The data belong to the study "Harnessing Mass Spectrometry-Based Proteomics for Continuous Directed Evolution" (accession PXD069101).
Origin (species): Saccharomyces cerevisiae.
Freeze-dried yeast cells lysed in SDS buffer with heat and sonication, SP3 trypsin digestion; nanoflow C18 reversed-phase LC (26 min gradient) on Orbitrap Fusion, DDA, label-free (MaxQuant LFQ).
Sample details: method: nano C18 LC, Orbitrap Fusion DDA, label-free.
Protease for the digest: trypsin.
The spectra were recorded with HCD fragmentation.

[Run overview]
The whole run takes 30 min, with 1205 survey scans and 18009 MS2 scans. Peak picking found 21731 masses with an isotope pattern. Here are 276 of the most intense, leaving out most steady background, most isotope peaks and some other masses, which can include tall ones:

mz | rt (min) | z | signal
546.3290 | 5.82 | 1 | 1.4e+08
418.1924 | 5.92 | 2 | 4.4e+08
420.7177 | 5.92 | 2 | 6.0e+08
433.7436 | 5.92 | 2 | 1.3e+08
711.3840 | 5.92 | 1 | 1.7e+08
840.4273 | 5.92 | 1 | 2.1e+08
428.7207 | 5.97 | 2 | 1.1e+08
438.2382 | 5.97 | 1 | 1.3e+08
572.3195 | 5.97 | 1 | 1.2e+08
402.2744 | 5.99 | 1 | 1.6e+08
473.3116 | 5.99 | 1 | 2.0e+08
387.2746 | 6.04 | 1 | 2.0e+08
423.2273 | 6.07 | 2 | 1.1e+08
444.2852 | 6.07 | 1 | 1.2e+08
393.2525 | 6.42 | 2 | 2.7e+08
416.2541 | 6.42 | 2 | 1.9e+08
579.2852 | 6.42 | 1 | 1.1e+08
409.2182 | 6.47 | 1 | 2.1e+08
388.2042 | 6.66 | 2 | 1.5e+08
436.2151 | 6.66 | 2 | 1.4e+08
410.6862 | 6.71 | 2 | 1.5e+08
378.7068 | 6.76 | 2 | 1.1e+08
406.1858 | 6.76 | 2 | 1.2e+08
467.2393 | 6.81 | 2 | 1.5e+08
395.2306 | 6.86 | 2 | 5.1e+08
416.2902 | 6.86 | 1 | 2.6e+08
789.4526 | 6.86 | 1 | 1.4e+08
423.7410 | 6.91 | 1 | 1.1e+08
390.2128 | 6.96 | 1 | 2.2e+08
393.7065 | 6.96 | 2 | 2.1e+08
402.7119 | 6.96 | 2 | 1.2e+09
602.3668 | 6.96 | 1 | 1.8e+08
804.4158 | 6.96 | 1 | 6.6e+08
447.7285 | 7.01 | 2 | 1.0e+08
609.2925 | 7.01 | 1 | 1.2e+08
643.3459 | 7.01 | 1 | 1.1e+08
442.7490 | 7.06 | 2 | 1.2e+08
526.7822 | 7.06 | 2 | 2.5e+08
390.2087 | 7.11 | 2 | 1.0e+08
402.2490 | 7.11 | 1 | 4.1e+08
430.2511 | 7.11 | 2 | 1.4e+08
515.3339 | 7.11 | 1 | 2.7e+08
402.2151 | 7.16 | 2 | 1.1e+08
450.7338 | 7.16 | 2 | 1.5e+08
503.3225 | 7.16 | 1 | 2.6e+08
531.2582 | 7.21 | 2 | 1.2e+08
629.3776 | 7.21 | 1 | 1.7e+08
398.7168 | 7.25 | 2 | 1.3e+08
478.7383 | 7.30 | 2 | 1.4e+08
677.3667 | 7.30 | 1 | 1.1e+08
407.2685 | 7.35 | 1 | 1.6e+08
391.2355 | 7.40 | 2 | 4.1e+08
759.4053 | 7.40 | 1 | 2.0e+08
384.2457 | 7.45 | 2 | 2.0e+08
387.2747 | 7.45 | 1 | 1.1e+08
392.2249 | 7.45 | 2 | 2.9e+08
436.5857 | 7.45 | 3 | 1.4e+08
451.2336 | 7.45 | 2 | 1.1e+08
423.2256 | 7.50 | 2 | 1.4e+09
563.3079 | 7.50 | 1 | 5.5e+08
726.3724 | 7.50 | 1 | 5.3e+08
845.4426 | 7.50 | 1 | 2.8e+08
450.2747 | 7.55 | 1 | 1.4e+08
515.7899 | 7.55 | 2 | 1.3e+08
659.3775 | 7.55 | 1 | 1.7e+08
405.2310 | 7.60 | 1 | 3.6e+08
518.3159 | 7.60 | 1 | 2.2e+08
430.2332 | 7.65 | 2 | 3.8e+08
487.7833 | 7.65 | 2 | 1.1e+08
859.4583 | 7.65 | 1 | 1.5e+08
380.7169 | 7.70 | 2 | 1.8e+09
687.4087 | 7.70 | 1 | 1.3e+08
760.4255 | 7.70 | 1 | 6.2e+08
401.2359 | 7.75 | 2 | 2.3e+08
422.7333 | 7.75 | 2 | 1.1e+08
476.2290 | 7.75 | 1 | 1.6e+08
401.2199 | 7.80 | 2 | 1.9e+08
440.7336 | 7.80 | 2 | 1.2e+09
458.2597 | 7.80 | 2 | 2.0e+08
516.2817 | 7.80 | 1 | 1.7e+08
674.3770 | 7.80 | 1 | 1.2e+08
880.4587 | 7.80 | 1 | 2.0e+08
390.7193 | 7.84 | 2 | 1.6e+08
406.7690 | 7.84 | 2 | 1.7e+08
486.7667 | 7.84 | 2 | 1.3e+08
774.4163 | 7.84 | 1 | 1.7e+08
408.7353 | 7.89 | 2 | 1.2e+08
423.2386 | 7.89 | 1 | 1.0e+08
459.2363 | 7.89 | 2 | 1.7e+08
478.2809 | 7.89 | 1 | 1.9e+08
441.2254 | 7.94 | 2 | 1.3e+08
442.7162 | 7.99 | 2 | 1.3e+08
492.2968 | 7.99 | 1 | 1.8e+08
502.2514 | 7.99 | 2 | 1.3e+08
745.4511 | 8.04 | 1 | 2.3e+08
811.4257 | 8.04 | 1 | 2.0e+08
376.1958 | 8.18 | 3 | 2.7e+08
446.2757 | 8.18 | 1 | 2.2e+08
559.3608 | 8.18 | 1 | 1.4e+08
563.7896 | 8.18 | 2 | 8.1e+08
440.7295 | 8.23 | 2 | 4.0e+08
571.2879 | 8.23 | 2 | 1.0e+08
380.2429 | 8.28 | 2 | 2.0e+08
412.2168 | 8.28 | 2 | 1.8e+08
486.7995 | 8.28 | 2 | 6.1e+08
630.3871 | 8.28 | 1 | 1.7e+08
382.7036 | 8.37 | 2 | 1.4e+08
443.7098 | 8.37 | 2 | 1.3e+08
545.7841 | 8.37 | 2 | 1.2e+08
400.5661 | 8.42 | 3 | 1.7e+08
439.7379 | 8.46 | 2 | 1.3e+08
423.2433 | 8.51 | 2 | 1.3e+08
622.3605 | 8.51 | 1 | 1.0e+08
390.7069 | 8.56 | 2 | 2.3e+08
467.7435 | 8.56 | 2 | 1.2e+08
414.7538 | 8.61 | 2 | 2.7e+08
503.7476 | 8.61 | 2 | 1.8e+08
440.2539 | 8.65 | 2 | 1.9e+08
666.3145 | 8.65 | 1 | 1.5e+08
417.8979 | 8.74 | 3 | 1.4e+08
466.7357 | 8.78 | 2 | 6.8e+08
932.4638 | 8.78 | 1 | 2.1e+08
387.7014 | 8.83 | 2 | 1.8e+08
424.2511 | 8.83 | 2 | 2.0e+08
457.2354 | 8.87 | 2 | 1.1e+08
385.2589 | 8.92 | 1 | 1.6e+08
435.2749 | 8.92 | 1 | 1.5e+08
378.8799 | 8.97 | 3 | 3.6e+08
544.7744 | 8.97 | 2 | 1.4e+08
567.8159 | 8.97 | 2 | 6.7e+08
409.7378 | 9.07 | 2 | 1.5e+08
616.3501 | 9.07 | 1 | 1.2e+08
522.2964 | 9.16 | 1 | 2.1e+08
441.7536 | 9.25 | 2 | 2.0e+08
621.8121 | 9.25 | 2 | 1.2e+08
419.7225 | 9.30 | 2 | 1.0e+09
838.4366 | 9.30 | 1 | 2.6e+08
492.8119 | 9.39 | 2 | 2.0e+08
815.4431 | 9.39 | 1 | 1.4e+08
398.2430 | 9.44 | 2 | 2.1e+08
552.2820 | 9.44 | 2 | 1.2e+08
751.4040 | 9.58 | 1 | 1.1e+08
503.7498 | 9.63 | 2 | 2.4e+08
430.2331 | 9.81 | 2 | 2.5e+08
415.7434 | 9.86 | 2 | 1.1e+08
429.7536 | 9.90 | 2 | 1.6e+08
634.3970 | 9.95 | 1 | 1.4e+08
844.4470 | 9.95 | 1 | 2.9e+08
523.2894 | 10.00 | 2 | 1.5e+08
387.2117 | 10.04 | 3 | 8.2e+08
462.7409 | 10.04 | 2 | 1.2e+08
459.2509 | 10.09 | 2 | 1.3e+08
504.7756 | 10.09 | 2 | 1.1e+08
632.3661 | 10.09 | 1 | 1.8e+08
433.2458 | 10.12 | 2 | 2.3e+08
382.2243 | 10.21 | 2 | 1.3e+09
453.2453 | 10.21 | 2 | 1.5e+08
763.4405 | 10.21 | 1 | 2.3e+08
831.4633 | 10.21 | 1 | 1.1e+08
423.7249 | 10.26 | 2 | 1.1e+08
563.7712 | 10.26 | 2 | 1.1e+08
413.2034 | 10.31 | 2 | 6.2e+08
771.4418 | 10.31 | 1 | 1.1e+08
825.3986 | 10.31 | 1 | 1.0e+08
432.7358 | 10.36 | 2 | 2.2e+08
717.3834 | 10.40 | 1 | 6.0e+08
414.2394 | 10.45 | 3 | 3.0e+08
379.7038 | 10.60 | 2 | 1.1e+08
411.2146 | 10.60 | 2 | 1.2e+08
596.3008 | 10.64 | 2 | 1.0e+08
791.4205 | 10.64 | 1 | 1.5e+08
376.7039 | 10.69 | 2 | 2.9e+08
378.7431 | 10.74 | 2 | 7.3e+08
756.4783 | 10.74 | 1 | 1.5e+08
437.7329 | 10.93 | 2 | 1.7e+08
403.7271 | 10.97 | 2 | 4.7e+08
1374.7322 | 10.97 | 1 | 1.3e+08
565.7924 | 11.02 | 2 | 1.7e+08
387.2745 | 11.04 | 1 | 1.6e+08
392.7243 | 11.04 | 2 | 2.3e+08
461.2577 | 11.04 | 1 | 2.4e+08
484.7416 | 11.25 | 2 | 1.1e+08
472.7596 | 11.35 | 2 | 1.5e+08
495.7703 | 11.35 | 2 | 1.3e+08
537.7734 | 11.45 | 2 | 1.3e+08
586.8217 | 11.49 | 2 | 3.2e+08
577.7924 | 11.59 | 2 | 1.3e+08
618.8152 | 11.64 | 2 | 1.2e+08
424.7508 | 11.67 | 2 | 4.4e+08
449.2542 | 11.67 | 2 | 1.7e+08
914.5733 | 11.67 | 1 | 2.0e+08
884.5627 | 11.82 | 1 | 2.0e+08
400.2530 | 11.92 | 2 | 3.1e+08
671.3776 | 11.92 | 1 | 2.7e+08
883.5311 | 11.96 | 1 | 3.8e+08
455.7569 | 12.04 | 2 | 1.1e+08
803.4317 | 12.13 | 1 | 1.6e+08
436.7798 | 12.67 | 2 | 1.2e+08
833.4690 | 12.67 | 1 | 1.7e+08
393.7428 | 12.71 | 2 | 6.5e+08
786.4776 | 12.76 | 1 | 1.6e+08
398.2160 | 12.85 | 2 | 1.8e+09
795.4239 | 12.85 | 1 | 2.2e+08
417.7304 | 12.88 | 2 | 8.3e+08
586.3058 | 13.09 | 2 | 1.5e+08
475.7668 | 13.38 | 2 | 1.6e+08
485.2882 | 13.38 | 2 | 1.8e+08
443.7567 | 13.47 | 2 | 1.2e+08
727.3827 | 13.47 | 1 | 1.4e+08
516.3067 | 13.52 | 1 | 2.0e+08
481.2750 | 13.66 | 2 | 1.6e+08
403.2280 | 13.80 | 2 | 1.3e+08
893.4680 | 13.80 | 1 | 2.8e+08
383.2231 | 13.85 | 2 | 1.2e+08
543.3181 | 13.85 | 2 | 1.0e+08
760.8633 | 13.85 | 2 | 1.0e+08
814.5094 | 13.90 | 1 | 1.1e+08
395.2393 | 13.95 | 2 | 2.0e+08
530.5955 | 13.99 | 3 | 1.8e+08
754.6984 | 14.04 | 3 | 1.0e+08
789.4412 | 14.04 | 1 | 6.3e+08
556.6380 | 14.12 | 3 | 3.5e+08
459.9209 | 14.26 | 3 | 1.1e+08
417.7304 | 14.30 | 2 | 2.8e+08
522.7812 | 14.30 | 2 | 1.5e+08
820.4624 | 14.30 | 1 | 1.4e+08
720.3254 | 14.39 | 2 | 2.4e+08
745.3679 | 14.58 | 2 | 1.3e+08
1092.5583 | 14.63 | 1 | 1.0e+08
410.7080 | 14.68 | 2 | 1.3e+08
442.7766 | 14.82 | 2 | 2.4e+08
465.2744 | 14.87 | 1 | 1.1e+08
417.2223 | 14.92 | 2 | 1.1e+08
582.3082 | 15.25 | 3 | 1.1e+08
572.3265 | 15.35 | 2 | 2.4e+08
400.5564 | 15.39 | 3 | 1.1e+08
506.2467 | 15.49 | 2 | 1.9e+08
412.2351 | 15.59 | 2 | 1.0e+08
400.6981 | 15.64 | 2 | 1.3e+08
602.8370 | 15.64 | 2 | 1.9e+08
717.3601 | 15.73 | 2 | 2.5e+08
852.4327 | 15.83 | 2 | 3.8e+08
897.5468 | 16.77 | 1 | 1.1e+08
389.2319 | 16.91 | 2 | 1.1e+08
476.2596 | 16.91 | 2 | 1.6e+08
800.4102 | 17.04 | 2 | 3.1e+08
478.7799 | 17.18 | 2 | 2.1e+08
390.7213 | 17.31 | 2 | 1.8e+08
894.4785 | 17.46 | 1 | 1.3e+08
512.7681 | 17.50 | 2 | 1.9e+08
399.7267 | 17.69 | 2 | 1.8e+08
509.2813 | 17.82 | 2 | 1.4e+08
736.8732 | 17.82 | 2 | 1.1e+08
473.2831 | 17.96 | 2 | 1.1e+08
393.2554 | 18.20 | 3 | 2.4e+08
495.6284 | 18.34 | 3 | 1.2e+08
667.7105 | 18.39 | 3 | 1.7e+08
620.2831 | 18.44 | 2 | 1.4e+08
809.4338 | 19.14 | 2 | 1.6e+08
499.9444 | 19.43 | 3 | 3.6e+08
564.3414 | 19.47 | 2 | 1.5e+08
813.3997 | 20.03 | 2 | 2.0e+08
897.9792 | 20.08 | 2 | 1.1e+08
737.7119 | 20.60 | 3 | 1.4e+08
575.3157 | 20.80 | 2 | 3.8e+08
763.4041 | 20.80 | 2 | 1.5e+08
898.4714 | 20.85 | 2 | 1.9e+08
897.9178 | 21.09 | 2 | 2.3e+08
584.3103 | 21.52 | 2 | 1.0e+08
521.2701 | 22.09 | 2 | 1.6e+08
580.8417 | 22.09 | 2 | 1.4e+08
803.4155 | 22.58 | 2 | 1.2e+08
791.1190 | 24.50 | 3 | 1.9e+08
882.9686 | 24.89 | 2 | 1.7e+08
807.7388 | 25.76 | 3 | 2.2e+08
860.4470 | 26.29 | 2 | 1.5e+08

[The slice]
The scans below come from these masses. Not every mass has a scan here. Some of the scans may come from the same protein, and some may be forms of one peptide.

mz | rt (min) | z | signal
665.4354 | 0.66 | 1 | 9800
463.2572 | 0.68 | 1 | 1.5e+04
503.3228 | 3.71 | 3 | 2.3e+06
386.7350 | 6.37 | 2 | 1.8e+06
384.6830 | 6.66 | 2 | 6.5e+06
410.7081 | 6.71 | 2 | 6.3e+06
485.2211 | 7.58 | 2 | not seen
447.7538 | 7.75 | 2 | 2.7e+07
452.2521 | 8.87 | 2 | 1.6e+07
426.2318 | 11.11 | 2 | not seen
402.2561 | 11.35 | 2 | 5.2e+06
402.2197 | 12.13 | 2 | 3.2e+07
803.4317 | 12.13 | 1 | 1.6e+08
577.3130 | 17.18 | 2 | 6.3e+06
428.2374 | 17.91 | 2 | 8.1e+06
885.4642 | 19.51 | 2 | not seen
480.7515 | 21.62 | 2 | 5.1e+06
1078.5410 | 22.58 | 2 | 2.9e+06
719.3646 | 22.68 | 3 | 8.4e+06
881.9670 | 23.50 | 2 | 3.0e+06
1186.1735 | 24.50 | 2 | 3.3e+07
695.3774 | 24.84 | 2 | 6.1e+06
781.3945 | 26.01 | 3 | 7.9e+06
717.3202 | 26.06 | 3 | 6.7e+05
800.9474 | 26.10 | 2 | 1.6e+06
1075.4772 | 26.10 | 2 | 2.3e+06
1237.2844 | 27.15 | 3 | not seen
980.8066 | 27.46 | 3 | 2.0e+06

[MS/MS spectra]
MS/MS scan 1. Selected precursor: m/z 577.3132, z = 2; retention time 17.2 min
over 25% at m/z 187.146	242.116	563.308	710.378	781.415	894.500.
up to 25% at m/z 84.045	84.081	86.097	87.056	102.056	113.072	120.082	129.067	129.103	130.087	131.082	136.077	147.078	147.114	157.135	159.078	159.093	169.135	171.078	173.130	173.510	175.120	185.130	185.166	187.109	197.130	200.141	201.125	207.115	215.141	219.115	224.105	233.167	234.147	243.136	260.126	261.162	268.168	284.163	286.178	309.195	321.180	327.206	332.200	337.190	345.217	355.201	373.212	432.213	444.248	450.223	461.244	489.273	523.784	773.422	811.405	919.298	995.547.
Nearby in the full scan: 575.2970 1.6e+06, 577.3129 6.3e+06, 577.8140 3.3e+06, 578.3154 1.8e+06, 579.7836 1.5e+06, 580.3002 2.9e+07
Peptide call: ASTLAFIESSK (0.99)
From: Probable electron transfer flavoprotein subunit alpha, mitochondrial (AIM45, Q12480)
Peak annotations: y7 = 781.415 | y6 = 710.378 | b3-H2O = 242.116 | y8 = 894.500 | y5 = 563.308 | internal-TL-CO = 187.146 | y4 = 450.223 | y3 = 321.180 | immonium L/I = 86.097 | y1-H2O = 129.103 | y9-H2O(2+) = 489.273 | internal-TL = 215.141 | immonium F = 120.082 | y9 = 995.547 | b4-H2O = 355.201 | internal-TL-H2O = 197.130 | y1 = 147.114 | internal-TLA-H2O = 268.168 | b2 = 159.078 | a2 = 131.082 | immonium E-H2O = 84.045 | b3 = 260.126 | y4-H2O = 432.213 | y2 = 234.147 | internal-LAF = 332.200 | internal-FI = 261.162 | b4 = 373.212 | y1-NH3 = 130.087 | immonium K-NH3 = 84.081 | a4 = 345.217 | internal-AF = 219.115 | internal-LA-CO = 157.135 | internal-TLA = 286.178 | internal-AFIE = 461.244 | internal-FI-CO = 233.167 | internal-LA = 185.130 | internal-IE = 243.136 | b5 = 444.248 | immonium E = 102.056

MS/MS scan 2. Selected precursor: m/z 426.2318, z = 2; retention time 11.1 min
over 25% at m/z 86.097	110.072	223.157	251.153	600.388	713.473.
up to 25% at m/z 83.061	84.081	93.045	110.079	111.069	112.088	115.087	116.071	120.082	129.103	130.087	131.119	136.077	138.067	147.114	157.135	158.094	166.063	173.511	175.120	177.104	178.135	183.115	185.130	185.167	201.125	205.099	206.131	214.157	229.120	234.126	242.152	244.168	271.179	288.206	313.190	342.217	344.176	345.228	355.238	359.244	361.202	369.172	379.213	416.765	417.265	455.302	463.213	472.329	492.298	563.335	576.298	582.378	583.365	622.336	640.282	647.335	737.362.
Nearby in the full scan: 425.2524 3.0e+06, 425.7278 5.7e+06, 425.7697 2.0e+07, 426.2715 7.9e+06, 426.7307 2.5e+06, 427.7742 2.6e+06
Peptide call: VLETFDK (0.40); else LSM[+15.9949]SQLR isolated at M+1 (0.10); else anything else (0.50)
More than one sequence is compatible with the scan.
From: Transcription initiation factor IIA subunit 2 (TOA2, P32774), if the peptide is right
Peak annotations (best match): immonium L/I = 86.097 | immonium F = 120.082 | y1-H2O = 129.103 | immonium K-NH3 = 84.081 | a2 = 185.167 | y1 = 147.114 | y1-NH3 = 130.087

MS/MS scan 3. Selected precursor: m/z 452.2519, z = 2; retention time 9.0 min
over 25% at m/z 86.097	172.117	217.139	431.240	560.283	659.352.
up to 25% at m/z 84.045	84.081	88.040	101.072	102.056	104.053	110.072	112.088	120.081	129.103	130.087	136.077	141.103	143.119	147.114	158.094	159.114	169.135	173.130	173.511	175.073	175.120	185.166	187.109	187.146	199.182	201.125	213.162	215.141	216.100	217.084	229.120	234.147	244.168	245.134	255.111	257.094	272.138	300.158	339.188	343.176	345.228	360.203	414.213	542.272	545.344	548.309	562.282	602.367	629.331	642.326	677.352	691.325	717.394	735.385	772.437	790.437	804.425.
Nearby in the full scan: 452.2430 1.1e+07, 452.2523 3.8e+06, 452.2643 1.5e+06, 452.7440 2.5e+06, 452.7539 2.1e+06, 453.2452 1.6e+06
Peptide call: VSDGSLVAR (0.99)
From: General transcriptional corepressor TUP1 (TUP1, P16649)
Peak annotations: immonium L/I = 86.097 | y1 = 175.120 | y8 = 804.425 | y7 = 717.394 | y6 = 602.367 | a2 = 159.114 | b2 = 187.109 | y1-NH3 = 158.094 | immonium D = 88.040 | y5 = 545.344 | y3 = 345.228 | immonium R-NH3 = 112.088
Likely interfering peptide: MIVEAANR (2+), giving b2 = 245.134 | y3 = 360.203 | y4 = 431.240 | y5 = 560.283 | y6 = 659.352 | y7 = 772.437

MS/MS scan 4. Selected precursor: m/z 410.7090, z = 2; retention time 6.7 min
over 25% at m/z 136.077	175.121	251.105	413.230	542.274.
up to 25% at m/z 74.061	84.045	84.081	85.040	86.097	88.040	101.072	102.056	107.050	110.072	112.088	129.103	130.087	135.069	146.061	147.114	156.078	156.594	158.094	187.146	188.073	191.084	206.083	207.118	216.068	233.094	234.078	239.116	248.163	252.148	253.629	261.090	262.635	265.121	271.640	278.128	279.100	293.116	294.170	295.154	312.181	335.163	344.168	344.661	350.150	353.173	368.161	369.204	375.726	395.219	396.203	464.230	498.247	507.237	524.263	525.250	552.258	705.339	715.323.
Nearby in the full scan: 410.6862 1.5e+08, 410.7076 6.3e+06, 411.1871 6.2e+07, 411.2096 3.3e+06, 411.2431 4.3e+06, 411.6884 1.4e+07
Peptide call: TLQESDK (0.60); else anything else (0.40)
From: Cystathionine gamma-lyase (CYS3, P31373), if the peptide is right
Peak annotations: immonium D = 88.040 | a2 = 187.146 | immonium E = 102.056 | y1 = 147.114 | immonium E-H2O = 84.045 | y1-H2O = 129.103 | a1 = 74.061 | immonium K-NH3 = 84.081 | y1-NH3 = 130.087 | immonium L/I = 86.097 | immonium Q = 101.072

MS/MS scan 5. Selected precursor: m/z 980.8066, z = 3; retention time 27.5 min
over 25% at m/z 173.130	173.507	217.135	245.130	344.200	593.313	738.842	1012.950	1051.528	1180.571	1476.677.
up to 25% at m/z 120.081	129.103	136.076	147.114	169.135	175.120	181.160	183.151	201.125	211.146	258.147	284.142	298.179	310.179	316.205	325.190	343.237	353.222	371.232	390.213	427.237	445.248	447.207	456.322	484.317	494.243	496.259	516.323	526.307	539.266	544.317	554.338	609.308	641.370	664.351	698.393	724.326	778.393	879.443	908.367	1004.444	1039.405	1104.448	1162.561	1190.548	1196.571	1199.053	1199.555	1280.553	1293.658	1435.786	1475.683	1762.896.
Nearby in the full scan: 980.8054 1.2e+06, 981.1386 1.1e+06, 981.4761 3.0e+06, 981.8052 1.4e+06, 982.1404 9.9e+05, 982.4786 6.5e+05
Peptide call: AILLGDAAHAMVPFYGQGMNC[+57.0215]GFEDVR isolated at M+1 (0.30); else EWVFAALSDSYGQGSMTKTWYVGNSR (0.20); else anything else (0.50)
More than one sequence is compatible with the scan.
From: Kynurenine 3-monooxygenase (BNA4, P38169), if the peptide is right
Peak annotations (best match): immonium Y = 136.076 | immonium F = 120.081 | y1 = 175.120

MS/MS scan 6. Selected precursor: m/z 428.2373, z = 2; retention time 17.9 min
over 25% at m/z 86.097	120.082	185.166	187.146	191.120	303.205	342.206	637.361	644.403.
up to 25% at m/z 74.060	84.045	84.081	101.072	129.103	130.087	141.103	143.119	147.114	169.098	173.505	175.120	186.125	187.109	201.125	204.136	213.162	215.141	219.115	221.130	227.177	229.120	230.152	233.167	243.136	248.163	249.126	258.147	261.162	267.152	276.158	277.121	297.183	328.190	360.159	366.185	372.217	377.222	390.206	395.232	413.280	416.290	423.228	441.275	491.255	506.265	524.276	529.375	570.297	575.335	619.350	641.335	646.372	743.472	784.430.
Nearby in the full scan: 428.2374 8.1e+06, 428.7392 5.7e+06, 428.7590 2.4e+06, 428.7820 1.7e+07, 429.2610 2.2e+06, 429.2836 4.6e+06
Peptide call: AFLEFTK (0.99)
From: Uncharacterized isomerase YHI9 (YHI9, P38765)
Peak annotations: immonium L/I = 86.097 | immonium F = 120.082 | a2 = 191.120 | y5 = 637.361 | y2 = 248.163 | y3 = 395.232 | y1 = 147.114 | b2 = 219.115 | y1-H2O = 129.103 | y4 = 524.276 | internal-LE = 243.136 | internal-LE-CO = 215.141 | immonium K-NH3 = 84.081 | y1-NH3 = 130.087 | y4-H2O = 506.265 | internal-FT = 249.126 | internal-FLE = 390.206 | internal-FL-CO = 233.167 | immonium T = 74.060 | y2-H2O = 230.152 | internal-EF = 277.121 | y6 = 784.430 | internal-FL = 261.162 | internal-FT-CO = 221.130 | y3-H2O = 377.222 | immonium E-H2O = 84.045 | internal-LEFT = 491.255 | y5-H2O = 619.350

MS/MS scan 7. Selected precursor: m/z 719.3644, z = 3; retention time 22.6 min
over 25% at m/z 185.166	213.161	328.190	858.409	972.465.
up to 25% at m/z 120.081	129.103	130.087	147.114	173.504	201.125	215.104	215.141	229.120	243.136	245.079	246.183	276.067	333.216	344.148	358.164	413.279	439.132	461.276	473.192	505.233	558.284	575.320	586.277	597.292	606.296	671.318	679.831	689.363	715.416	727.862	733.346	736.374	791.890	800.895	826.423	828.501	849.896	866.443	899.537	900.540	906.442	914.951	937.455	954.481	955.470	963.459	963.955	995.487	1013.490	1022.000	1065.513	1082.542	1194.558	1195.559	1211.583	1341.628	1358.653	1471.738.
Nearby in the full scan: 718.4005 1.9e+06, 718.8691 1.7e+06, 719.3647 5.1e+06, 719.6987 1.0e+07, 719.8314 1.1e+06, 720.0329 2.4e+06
Peptide call: LVDLDELFEQQHNNQSVK (0.99)
From: Pentafunctional AROM polypeptide (ARO1, P08566)
Peak annotations: a2 = 185.166 | y16(2+) = 972.465 | b3 = 328.190 | b2 = 213.161 | y14(2+) = 858.409 | y11(2+) = 679.831 | y7 = 826.423 | internal-DLDE = 473.192 | y12(2+) = 736.374 | y10 = 1211.583 | y15(2+) = 914.951 | internal-DE = 245.079 | internal-DL-CO = 201.125 | y11 = 1358.653 | internal-LDE = 358.164 | y6 = 689.363 | y16-NH3(2+) = 963.955 | y13(2+) = 800.895 | internal-DLD = 344.148 | y9 = 1082.542 | y3 = 333.216 | internal-DL = 229.120 | y17(2+) = 1022.000 | y8 = 954.481 | y1 = 147.114 | y5 = 575.320 | y13-H2O(2+) = 791.890 | y14-NH3(2+) = 849.896 | y9-NH3 = 1065.513 | y16-H2O(2+) = 963.459 | y2 = 246.183 | y10(2+) = 606.296 | y1-H2O = 129.103 | y8-NH3 = 937.455 | immonium F = 120.081 | y1-NH3 = 130.087 | y10-NH3 13C = 1195.559 | y4 = 461.276 | y10-NH3 = 1194.558 | internal-EL = 243.136 | y11-NH3 = 1341.628 | internal-EL-CO = 215.141 | y10-H2O(2+) = 597.292 | y12 = 1471.738 | y15-NH3(2+) = 906.442 | y12-NH3(2+) = 727.862 | internal-DELF = 505.233 | y11-NH3(2+) = 671.318 | y17-NH3(2+) = 1013.490 | internal-VD = 215.104

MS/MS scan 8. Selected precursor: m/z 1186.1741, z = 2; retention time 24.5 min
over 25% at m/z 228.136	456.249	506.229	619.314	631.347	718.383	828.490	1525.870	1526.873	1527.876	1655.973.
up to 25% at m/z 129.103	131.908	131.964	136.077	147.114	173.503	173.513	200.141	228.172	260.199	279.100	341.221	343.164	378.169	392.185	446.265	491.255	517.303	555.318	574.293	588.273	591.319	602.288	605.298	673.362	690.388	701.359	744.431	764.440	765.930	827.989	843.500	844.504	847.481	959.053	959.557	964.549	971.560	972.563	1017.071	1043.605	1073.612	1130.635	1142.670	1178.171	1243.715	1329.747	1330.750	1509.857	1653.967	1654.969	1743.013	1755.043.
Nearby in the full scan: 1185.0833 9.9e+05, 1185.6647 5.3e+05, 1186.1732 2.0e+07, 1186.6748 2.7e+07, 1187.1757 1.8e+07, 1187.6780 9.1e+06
Peptide call: no confident match

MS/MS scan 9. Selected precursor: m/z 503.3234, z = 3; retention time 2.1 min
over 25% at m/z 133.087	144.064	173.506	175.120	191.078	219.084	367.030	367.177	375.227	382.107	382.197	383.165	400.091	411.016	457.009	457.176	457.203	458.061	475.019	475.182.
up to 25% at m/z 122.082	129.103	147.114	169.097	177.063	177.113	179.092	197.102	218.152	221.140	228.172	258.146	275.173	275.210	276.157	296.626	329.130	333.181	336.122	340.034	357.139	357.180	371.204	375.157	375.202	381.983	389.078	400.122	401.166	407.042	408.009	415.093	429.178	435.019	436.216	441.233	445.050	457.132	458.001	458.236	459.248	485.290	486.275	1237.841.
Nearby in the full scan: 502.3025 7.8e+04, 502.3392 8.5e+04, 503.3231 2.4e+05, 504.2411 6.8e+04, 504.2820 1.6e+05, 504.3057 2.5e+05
Peptide call: unknown

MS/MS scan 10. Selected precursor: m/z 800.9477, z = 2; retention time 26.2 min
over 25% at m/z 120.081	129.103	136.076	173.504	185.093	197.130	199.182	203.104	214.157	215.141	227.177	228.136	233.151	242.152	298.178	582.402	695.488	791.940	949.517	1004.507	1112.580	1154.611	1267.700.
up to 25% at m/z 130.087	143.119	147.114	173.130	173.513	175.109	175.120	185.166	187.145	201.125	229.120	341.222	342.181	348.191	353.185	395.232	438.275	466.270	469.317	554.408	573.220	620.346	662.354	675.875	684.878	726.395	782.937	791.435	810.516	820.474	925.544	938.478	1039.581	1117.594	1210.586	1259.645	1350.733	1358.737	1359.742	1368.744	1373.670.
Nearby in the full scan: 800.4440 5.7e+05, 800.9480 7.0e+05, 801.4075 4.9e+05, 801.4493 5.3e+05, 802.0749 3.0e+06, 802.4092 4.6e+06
Peptide call: no confident match

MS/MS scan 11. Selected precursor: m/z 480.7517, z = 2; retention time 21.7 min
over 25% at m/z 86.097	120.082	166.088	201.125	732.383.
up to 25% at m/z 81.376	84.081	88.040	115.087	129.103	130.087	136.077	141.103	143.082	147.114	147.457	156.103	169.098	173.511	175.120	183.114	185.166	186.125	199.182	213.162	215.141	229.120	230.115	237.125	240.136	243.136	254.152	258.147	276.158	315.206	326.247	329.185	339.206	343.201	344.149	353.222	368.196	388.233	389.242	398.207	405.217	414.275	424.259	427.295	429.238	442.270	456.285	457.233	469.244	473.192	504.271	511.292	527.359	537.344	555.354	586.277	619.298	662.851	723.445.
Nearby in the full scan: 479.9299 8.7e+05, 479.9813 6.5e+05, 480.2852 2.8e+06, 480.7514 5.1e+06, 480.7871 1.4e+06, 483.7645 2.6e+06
Peptide call: DLLDDLEK (0.99)
From: 26S proteasome regulatory subunit RPN9 (RPN9, Q04062)
Peak annotations: a2 = 201.125 | immonium L/I = 86.097 | y6 = 732.383 | y5 = 619.298 | b2 = 229.120 | internal-LDD = 344.149 | y4 = 504.271 | y2 = 276.158 | y1 = 147.114 | y3 = 389.242 | y2-H2O = 258.147 | y1-H2O = 129.103 | internal-DDLE = 473.192 | internal-LE-CO = 215.141 | immonium K-NH3 = 84.081 | y1-NH3 = 130.087 | a4 = 429.238 | a1 = 88.040 | b4 = 457.233 | internal-LE = 243.136

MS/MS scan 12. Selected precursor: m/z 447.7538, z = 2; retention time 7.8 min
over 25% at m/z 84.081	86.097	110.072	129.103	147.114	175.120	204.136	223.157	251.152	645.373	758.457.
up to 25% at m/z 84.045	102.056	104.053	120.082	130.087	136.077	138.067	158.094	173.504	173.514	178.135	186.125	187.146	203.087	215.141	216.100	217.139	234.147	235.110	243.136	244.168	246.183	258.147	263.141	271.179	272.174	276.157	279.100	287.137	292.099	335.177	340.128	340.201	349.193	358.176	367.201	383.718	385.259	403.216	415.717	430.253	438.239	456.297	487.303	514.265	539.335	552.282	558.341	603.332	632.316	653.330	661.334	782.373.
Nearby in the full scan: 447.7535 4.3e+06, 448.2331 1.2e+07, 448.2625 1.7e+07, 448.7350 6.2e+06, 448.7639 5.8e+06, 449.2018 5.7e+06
Peptide call: unidentified

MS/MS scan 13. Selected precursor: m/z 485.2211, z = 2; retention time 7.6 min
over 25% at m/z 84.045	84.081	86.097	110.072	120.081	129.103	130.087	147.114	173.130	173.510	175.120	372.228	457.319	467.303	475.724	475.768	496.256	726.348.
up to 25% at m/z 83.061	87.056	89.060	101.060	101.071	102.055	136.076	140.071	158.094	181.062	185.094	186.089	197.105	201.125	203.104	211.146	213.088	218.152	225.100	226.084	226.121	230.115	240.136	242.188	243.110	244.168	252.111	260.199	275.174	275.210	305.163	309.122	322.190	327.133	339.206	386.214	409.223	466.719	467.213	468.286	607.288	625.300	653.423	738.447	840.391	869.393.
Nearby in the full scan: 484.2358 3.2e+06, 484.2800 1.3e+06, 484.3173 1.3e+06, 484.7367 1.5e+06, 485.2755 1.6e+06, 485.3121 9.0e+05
Peptide call: ETNESFSR (0.95)
From: Intermembrane lipid transfer protein VPS13 (VPS13, Q07878)
Peak annotations: y4 = 496.256 | y1 = 175.120 | immonium E-H2O = 84.045 | immonium F = 120.081 | y5 = 625.300 | y3 = 409.223 | a1 = 102.055 | b3-H2O = 327.133 | immonium N = 87.056 | y5-H2O = 607.288 | a2 = 203.104 | y1-NH3 = 158.094 | b2-H2O = 213.088 | y7 = 840.391

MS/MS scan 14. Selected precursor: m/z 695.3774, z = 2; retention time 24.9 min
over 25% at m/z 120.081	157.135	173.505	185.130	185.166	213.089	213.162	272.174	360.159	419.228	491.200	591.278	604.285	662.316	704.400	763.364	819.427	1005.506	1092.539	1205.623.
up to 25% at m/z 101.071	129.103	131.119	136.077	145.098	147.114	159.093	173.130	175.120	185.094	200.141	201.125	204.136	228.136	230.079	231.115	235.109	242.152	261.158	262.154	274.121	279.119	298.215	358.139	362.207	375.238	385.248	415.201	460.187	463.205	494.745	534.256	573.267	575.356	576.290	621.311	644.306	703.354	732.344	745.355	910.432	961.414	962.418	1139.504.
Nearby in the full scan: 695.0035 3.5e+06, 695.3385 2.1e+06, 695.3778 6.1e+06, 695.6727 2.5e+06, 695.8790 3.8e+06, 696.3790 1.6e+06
Peptide call: AILSWDESILSR (0.99)
From: Homocysteine S-methyltransferase 2 (SAM4, Q08985)
Peak annotations: y9 = 1092.539 | a2 = 157.135 | b2 = 185.130 | y7 = 819.427 | y8 = 1005.506 | y10 = 1205.623 | y6 = 704.400 | y5 = 575.356 | b3 = 298.215 | immonium W = 159.093 | y1 = 175.120 | y3 = 375.238 | y8-NH3(2+) = 494.745 | y2 = 262.154 | b4 = 385.248

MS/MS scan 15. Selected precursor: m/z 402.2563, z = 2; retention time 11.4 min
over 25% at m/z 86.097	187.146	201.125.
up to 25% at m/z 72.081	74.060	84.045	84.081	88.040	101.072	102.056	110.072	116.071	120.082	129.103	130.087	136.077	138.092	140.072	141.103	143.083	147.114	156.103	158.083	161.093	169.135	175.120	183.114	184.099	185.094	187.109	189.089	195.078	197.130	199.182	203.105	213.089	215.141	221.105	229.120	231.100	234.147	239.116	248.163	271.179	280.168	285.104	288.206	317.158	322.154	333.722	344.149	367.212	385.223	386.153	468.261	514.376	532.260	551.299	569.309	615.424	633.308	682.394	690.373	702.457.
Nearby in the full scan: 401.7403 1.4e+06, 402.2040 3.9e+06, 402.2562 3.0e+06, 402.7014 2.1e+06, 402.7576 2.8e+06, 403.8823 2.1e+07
Peptide call: TSTIILR (0.98)
From: T-complex protein 1 subunit theta (CCT8, P47079)
Peak annotations: immonium L/I = 86.097 | a1 = 74.060 | y5 = 615.424 | a2 = 161.093 | y1 = 175.120 | y4 = 514.376 | y2 = 288.206 | b2 = 189.089 | y6 = 702.457 | y2-NH3 = 271.179

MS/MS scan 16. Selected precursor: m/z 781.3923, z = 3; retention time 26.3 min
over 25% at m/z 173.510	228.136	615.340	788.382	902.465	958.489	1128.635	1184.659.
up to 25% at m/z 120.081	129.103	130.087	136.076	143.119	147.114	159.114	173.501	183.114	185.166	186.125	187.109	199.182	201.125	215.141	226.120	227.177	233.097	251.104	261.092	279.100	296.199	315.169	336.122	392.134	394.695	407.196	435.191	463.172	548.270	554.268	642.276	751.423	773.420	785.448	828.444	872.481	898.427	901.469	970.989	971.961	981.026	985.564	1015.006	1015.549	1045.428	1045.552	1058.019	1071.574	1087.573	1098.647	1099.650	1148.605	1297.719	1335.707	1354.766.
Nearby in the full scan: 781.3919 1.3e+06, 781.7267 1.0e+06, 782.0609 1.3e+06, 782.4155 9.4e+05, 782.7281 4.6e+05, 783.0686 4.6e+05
Peptide call: GAVSSDGNGDGAGILLGIPHEFMK (0.99)
From: Glutamate synthase [NADH] (GLT1, Q12680)
Peak annotations: y6 = 788.382 | y8 = 958.489 | b3 = 228.136 | y10 = 1184.659 | y9 = 1071.574 | immonium F = 120.081 | y1 = 147.114 | y12 = 1354.766 | y21(2+) = 1058.019 | y1-H2O = 129.103 | y6(2+) = 394.695 | y7 = 901.469 | internal-PHEFM = 642.276 | b4 = 315.169 | b13 = 1045.428 | y1-NH3 = 130.087 | y19(2+) = 970.989 | y4 = 554.268

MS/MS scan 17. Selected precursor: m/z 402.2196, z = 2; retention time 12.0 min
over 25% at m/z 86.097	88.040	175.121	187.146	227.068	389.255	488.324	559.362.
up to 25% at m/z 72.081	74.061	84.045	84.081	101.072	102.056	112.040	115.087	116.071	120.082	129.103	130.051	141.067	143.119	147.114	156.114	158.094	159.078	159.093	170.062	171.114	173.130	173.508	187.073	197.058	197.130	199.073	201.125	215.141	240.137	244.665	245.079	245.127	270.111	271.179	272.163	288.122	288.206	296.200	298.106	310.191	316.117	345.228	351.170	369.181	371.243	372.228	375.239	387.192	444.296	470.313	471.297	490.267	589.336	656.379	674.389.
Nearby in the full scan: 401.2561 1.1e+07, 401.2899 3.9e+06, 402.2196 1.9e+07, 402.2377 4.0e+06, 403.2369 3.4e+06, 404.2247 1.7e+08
Peptide call: [+42.0106]-SDAVTIR (0.99)
From: Small ribosomal subunit protein eS24A (RPS24A, P0CX31)
Peak annotations: y3 = 389.255 | y4 = 488.324 | b2-H2O = 227.068 | immonium D = 88.040 | internal-TI-CO = 187.146 | y1 = 175.121 | y5 = 559.362 | immonium L/I = 86.097 | internal-DA-CO = 159.078 | y6 = 674.389 | b3 = 316.117 | immonium V = 72.081 | internal-TI = 215.141 | a1 = 102.056 | y2-NH3 = 271.179 | b1 = 130.051 | y2 = 288.206 | internal-DA = 187.073 | b2 = 245.079 | a3 = 288.122 | internal-AV-CO = 143.119 | y3-NH3 = 372.228 | y1-NH3 = 158.094 | internal-VT = 201.125 | y4-H2O = 470.313 | b3-H2O = 298.106 | internal-AV = 171.114 | y4-NH3 = 471.297 | immonium T = 74.061 | y6-H2O = 656.379 | internal-AVT = 272.163 | internal-VT-CO = 173.130 | y3-H2O = 371.243 | internal-TI-H2O = 197.130 | y4(2+) = 244.665 | internal-DAVT = 387.192

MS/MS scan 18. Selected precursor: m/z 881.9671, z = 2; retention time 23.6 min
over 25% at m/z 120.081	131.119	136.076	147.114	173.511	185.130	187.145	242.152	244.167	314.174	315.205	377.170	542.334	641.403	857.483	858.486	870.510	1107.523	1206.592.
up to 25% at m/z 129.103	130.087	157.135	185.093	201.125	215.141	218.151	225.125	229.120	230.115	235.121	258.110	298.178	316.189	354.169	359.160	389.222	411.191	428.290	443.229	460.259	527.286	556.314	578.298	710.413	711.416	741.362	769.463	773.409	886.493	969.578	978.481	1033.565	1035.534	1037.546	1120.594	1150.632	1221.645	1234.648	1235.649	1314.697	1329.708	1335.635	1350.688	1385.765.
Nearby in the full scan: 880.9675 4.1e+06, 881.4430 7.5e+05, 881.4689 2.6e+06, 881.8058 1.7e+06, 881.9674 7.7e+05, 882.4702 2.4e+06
Peptide call: IAEVETSFLSEAEIPK (0.98)
From: DNA damage-inducible protein 1 (DDI1, P40087)
Peak annotations: y2 = 244.167 | b11 = 1206.592 | b3 = 314.174 | y1 = 147.114 | immonium F = 120.081 | b2 = 185.130 | y1-H2O = 129.103 | y11 = 1221.645 | y12 = 1350.688 | y10 = 1120.594 | y7 = 773.409 | y1-NH3 = 130.087 | a2 = 157.135 | y8 = 886.493 | y9 = 1033.565

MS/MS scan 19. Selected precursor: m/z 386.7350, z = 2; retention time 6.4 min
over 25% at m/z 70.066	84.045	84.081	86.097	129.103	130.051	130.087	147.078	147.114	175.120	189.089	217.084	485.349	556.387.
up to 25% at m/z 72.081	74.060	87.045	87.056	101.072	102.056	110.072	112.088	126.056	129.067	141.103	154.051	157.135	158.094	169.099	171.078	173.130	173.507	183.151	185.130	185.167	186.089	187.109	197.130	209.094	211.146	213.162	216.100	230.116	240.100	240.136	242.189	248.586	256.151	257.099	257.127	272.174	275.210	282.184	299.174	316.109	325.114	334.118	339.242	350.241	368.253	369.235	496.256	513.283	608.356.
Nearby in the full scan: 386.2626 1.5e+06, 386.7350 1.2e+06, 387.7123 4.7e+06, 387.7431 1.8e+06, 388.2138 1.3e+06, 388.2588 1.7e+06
Peptide call: SEAPLKK (0.90)
From: Uncharacterized oxidoreductase YIR035C (YIR035C, P40579)
Peak annotations: y1-H2O = 129.103 | immonium L/I = 86.097 | a2 = 189.089 | immonium K-NH3 = 84.081 | b2 = 217.084 | immonium E-H2O = 84.045 | y1 = 147.114 | immonium P = 70.066 | y4 = 485.349 | y5 = 556.387 | y1-NH3 = 130.087 | y2 = 275.210 | immonium E = 102.056 | internal-PLK = 339.242 | internal-APL = 282.184

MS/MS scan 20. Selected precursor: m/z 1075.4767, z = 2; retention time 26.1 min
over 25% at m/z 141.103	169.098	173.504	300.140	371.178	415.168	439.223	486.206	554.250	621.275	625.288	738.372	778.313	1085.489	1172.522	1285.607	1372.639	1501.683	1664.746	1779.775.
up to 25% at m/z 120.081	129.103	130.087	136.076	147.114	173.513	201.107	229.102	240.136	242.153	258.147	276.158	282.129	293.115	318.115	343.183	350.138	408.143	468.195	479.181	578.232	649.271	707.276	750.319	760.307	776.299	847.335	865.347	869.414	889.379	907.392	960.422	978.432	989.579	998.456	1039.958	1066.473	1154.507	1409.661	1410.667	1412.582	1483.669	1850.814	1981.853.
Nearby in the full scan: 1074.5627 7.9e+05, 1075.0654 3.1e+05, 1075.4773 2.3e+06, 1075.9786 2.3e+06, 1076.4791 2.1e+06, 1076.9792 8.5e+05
Peptide call: APMADYESISSEMIADYEK (0.99)
From: Uncharacterized isomerase YHI9 (YHI9, P38765)
Peak annotations: y10 = 1172.522 | y12 = 1372.639 | y5 = 625.288 | internal-PMAD = 415.168 | b5 = 486.206 | b3 = 300.140 | y13 = 1501.683 | b7 = 778.313 | b4 = 371.178 | y3 = 439.223 | b2 = 169.098 | y11 = 1285.607 | y9 = 1085.489 | y4 = 554.250 | y14 = 1664.746 | a2 = 141.103 | y15 = 1779.775 | a6 = 621.275 | y6 = 738.372 | y7 = 869.414 | internal-PMADYE = 707.276 | y18(2+) = 1039.958 | y16 = 1850.814 | b9-H2O = 960.422 | b6 = 649.271 | y1 = 147.114 | b8 = 865.347 | a4 = 343.183 | y8 = 998.456 | b3-H2O = 282.129 | internal-PM = 229.102 | y2 = 276.158 | b8-H2O = 847.335 | y2-H2O = 258.147 | immonium Y = 136.076 | b9 = 978.432 | y17 = 1981.853 | internal-PMADY = 578.232 | internal-PM-CO = 201.107 | parent-H2O(2+) = 1066.473 | internal-ADYE = 479.181 | y1-H2O = 129.103 | y1-NH3 = 130.087 | internal-ADY = 350.138 | internal-YE = 293.115 | internal-MAD = 318.115 | a7 = 750.319 | b5-H2O = 468.195 | b13 = 1412.582 | y10-H2O = 1154.507 | y13-H2O = 1483.669 | internal-DYE = 408.143 | b7-H2O = 760.307

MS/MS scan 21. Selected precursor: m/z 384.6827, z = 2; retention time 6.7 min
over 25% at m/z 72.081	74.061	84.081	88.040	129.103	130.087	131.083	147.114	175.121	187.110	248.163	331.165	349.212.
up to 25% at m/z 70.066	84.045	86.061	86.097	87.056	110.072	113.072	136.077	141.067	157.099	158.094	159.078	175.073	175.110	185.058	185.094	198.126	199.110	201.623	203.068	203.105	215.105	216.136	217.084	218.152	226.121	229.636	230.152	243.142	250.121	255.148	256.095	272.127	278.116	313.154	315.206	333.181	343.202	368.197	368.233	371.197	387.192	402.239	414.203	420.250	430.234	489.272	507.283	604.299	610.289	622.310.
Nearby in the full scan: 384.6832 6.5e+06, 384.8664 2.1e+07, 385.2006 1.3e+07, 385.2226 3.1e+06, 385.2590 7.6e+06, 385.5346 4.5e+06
Peptide call: GTNYDAK (0.90)
From: Phospho-2-dehydro-3-deoxyheptonate aldolase, tyrosine-inhibited (ARO4, P32449)
Peak annotations: y1-H2O = 129.103 | immonium K-NH3 = 84.081 | immonium T = 74.061 | y1 = 147.114 | y1-NH3 = 130.087 | immonium D = 88.040 | a2 = 131.083 | y2 = 218.152 | b2 = 159.078 | immonium Y = 136.077 | b3-NH3 = 256.095 | immonium N = 87.056 | y3 = 333.181 | y5 = 610.289 | b2-H2O = 141.067
Likely interfering peptide: SKDVTDSATTK (3+), giving b2 = 216.136 | y2 = 248.163 | b3 = 331.165 | y3 = 349.212 | y4 = 420.250 | b4 = 430.234 | y5 = 507.283 | y6 = 622.310

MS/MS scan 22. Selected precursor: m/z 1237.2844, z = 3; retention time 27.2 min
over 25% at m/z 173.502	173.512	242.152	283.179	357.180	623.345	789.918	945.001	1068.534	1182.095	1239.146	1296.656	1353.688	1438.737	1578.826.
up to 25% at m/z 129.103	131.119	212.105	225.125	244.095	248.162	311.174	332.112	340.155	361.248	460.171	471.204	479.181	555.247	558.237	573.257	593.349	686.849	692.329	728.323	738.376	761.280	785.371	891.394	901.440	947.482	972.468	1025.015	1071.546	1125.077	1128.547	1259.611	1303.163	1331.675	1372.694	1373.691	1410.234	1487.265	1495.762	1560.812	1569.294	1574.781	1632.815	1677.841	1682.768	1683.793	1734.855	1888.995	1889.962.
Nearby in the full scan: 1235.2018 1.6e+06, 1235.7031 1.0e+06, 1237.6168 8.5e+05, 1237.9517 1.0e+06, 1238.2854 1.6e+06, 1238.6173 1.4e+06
Peptide call: IQDSEFNGITELNLSC[+57.0215]PNVPGKPQVAYDFDLTK (0.99)
From: Dihydroorotate dehydrogenase (fumarate) (URA1, P28272)
Peak annotations: y14(2+) = 789.918 | y14 = 1578.826 | y11 = 1296.656 | y24(2+) = 1353.688 | b2 = 242.152 | y17(2+) = 945.001 | internal-PGK = 283.179 | y5 = 623.345 | b3 = 357.180 | y26(2+) = 1438.737 | y21(2+) = 1182.095 | y19(2+) = 1068.534 | y28(2+) = 1569.294 | y3 = 361.248 | y18(2+) = 1025.015 | y27(2+) = 1495.762 | b8 = 891.394 | y7 = 901.440 | y25(2+) = 1410.234 | internal-PN = 212.105 | y17 = 1888.995 | y1-H2O = 129.103 | b2-NH3 = 225.125 | y23(2+) = 1303.163 | y31(2+) = 1734.855 | b5 = 573.257 | internal-QD = 244.095 | internal-QDSE = 460.171 | y20(2+) = 1125.077 | y6 = 738.376 | internal-DSEF = 479.181 | y2 = 248.162 | b5-H2O = 555.247 | internal-PNV = 311.174 | y14-H2O = 1560.812 | internal-DSE = 332.112 | internal-C[+57.0215]PNV = 471.204 | y8 = 972.468 | b3-NH3 = 340.155 | b14 = 1574.781 | internal-PNVPGK = 593.349 | y9 = 1071.546

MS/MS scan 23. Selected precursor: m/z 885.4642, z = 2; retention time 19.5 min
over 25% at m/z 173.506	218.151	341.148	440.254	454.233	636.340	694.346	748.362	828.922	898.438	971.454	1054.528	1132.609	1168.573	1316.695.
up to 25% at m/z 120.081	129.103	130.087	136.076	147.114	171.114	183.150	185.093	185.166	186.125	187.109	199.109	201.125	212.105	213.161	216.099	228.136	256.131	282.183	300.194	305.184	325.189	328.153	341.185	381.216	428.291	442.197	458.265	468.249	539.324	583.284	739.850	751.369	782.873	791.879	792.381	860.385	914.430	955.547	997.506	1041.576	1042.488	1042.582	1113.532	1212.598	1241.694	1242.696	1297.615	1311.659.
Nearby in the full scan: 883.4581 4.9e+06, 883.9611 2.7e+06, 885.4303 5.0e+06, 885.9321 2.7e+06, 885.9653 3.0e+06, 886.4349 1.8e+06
Peptide call: IPNEPSPGYNIEQLAK (0.90)
From: tRNA N6-adenosine threonylcarbamoyltransferase (KAE1, P36132)
Peak annotations: y12 = 1316.695 | y15(2+) = 828.922 | internal-PNE = 341.148 | y10 = 1132.609 | b4 = 454.233 | y2 = 218.151 | y1 = 147.114 | y1-H2O = 129.103 | immonium Y = 136.076 | a2 = 183.150 | y1-NH3 = 130.087 | y2-NH3 = 201.125 | b3 = 325.189

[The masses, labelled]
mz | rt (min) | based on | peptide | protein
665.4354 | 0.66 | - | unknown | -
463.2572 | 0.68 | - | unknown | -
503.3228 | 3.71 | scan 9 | unknown | -
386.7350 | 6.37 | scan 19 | SEAPLKK | YIR035C
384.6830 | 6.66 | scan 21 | GTNYDAK | ARO4
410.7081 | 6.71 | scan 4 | TLQESDK (uncertain) | CYS3, if the peptide is right
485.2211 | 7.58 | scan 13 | ETNESFSR | VPS13
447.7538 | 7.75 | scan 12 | unknown | -
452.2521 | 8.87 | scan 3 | VSDGSLVAR | TUP1
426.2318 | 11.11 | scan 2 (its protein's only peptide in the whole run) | VLETFDK (only a guess) | TOA2, if the peptide is right (rests on one peptide)
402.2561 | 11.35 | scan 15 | TSTIILR | CCT8
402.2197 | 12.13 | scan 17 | [+42.0106]-SDAVTIR | RPS24A
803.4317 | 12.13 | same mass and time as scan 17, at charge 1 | [+42.0106]-SDAVTIR | RPS24A
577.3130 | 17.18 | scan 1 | ASTLAFIESSK | AIM45
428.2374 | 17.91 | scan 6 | AFLEFTK | YHI9
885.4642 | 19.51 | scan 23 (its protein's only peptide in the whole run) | IPNEPSPGYNIEQLAK | KAE1 (rests on one peptide)
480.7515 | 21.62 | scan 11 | DLLDDLEK | RPN9
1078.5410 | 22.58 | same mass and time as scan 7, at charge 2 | LVDLDELFEQQHNNQSVK | ARO1
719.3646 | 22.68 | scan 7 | LVDLDELFEQQHNNQSVK | ARO1
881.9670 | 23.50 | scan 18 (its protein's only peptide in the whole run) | IAEVETSFLSEAEIPK | DDI1 (rests on one peptide)
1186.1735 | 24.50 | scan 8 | unknown | -
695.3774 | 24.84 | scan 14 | AILSWDESILSR | SAM4
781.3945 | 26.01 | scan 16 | GAVSSDGNGDGAGILLGIPHEFMK | GLT1
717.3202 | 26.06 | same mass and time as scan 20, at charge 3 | APMADYESISSEMIADYEK | YHI9
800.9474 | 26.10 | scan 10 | unknown | -
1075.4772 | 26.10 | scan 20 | APMADYESISSEMIADYEK | YHI9
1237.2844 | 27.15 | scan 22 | IQDSEFNGITELNLSC[+57.0215]PNVPGKPQVAYDFDLTK | URA1
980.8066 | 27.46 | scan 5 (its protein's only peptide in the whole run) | AILLGDAAHAMVPFYGQGMNC[+57.0215]GFEDVR isolated at M+1 (only a guess) | BNA4, if the peptide is right (rests on one peptide)

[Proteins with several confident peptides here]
- Scans 6 and 20: 2 peptides of Uncharacterized isomerase YHI9 (YHI9, P38765). These scans cover residues 90-96 and 125-143 of its 294 residues.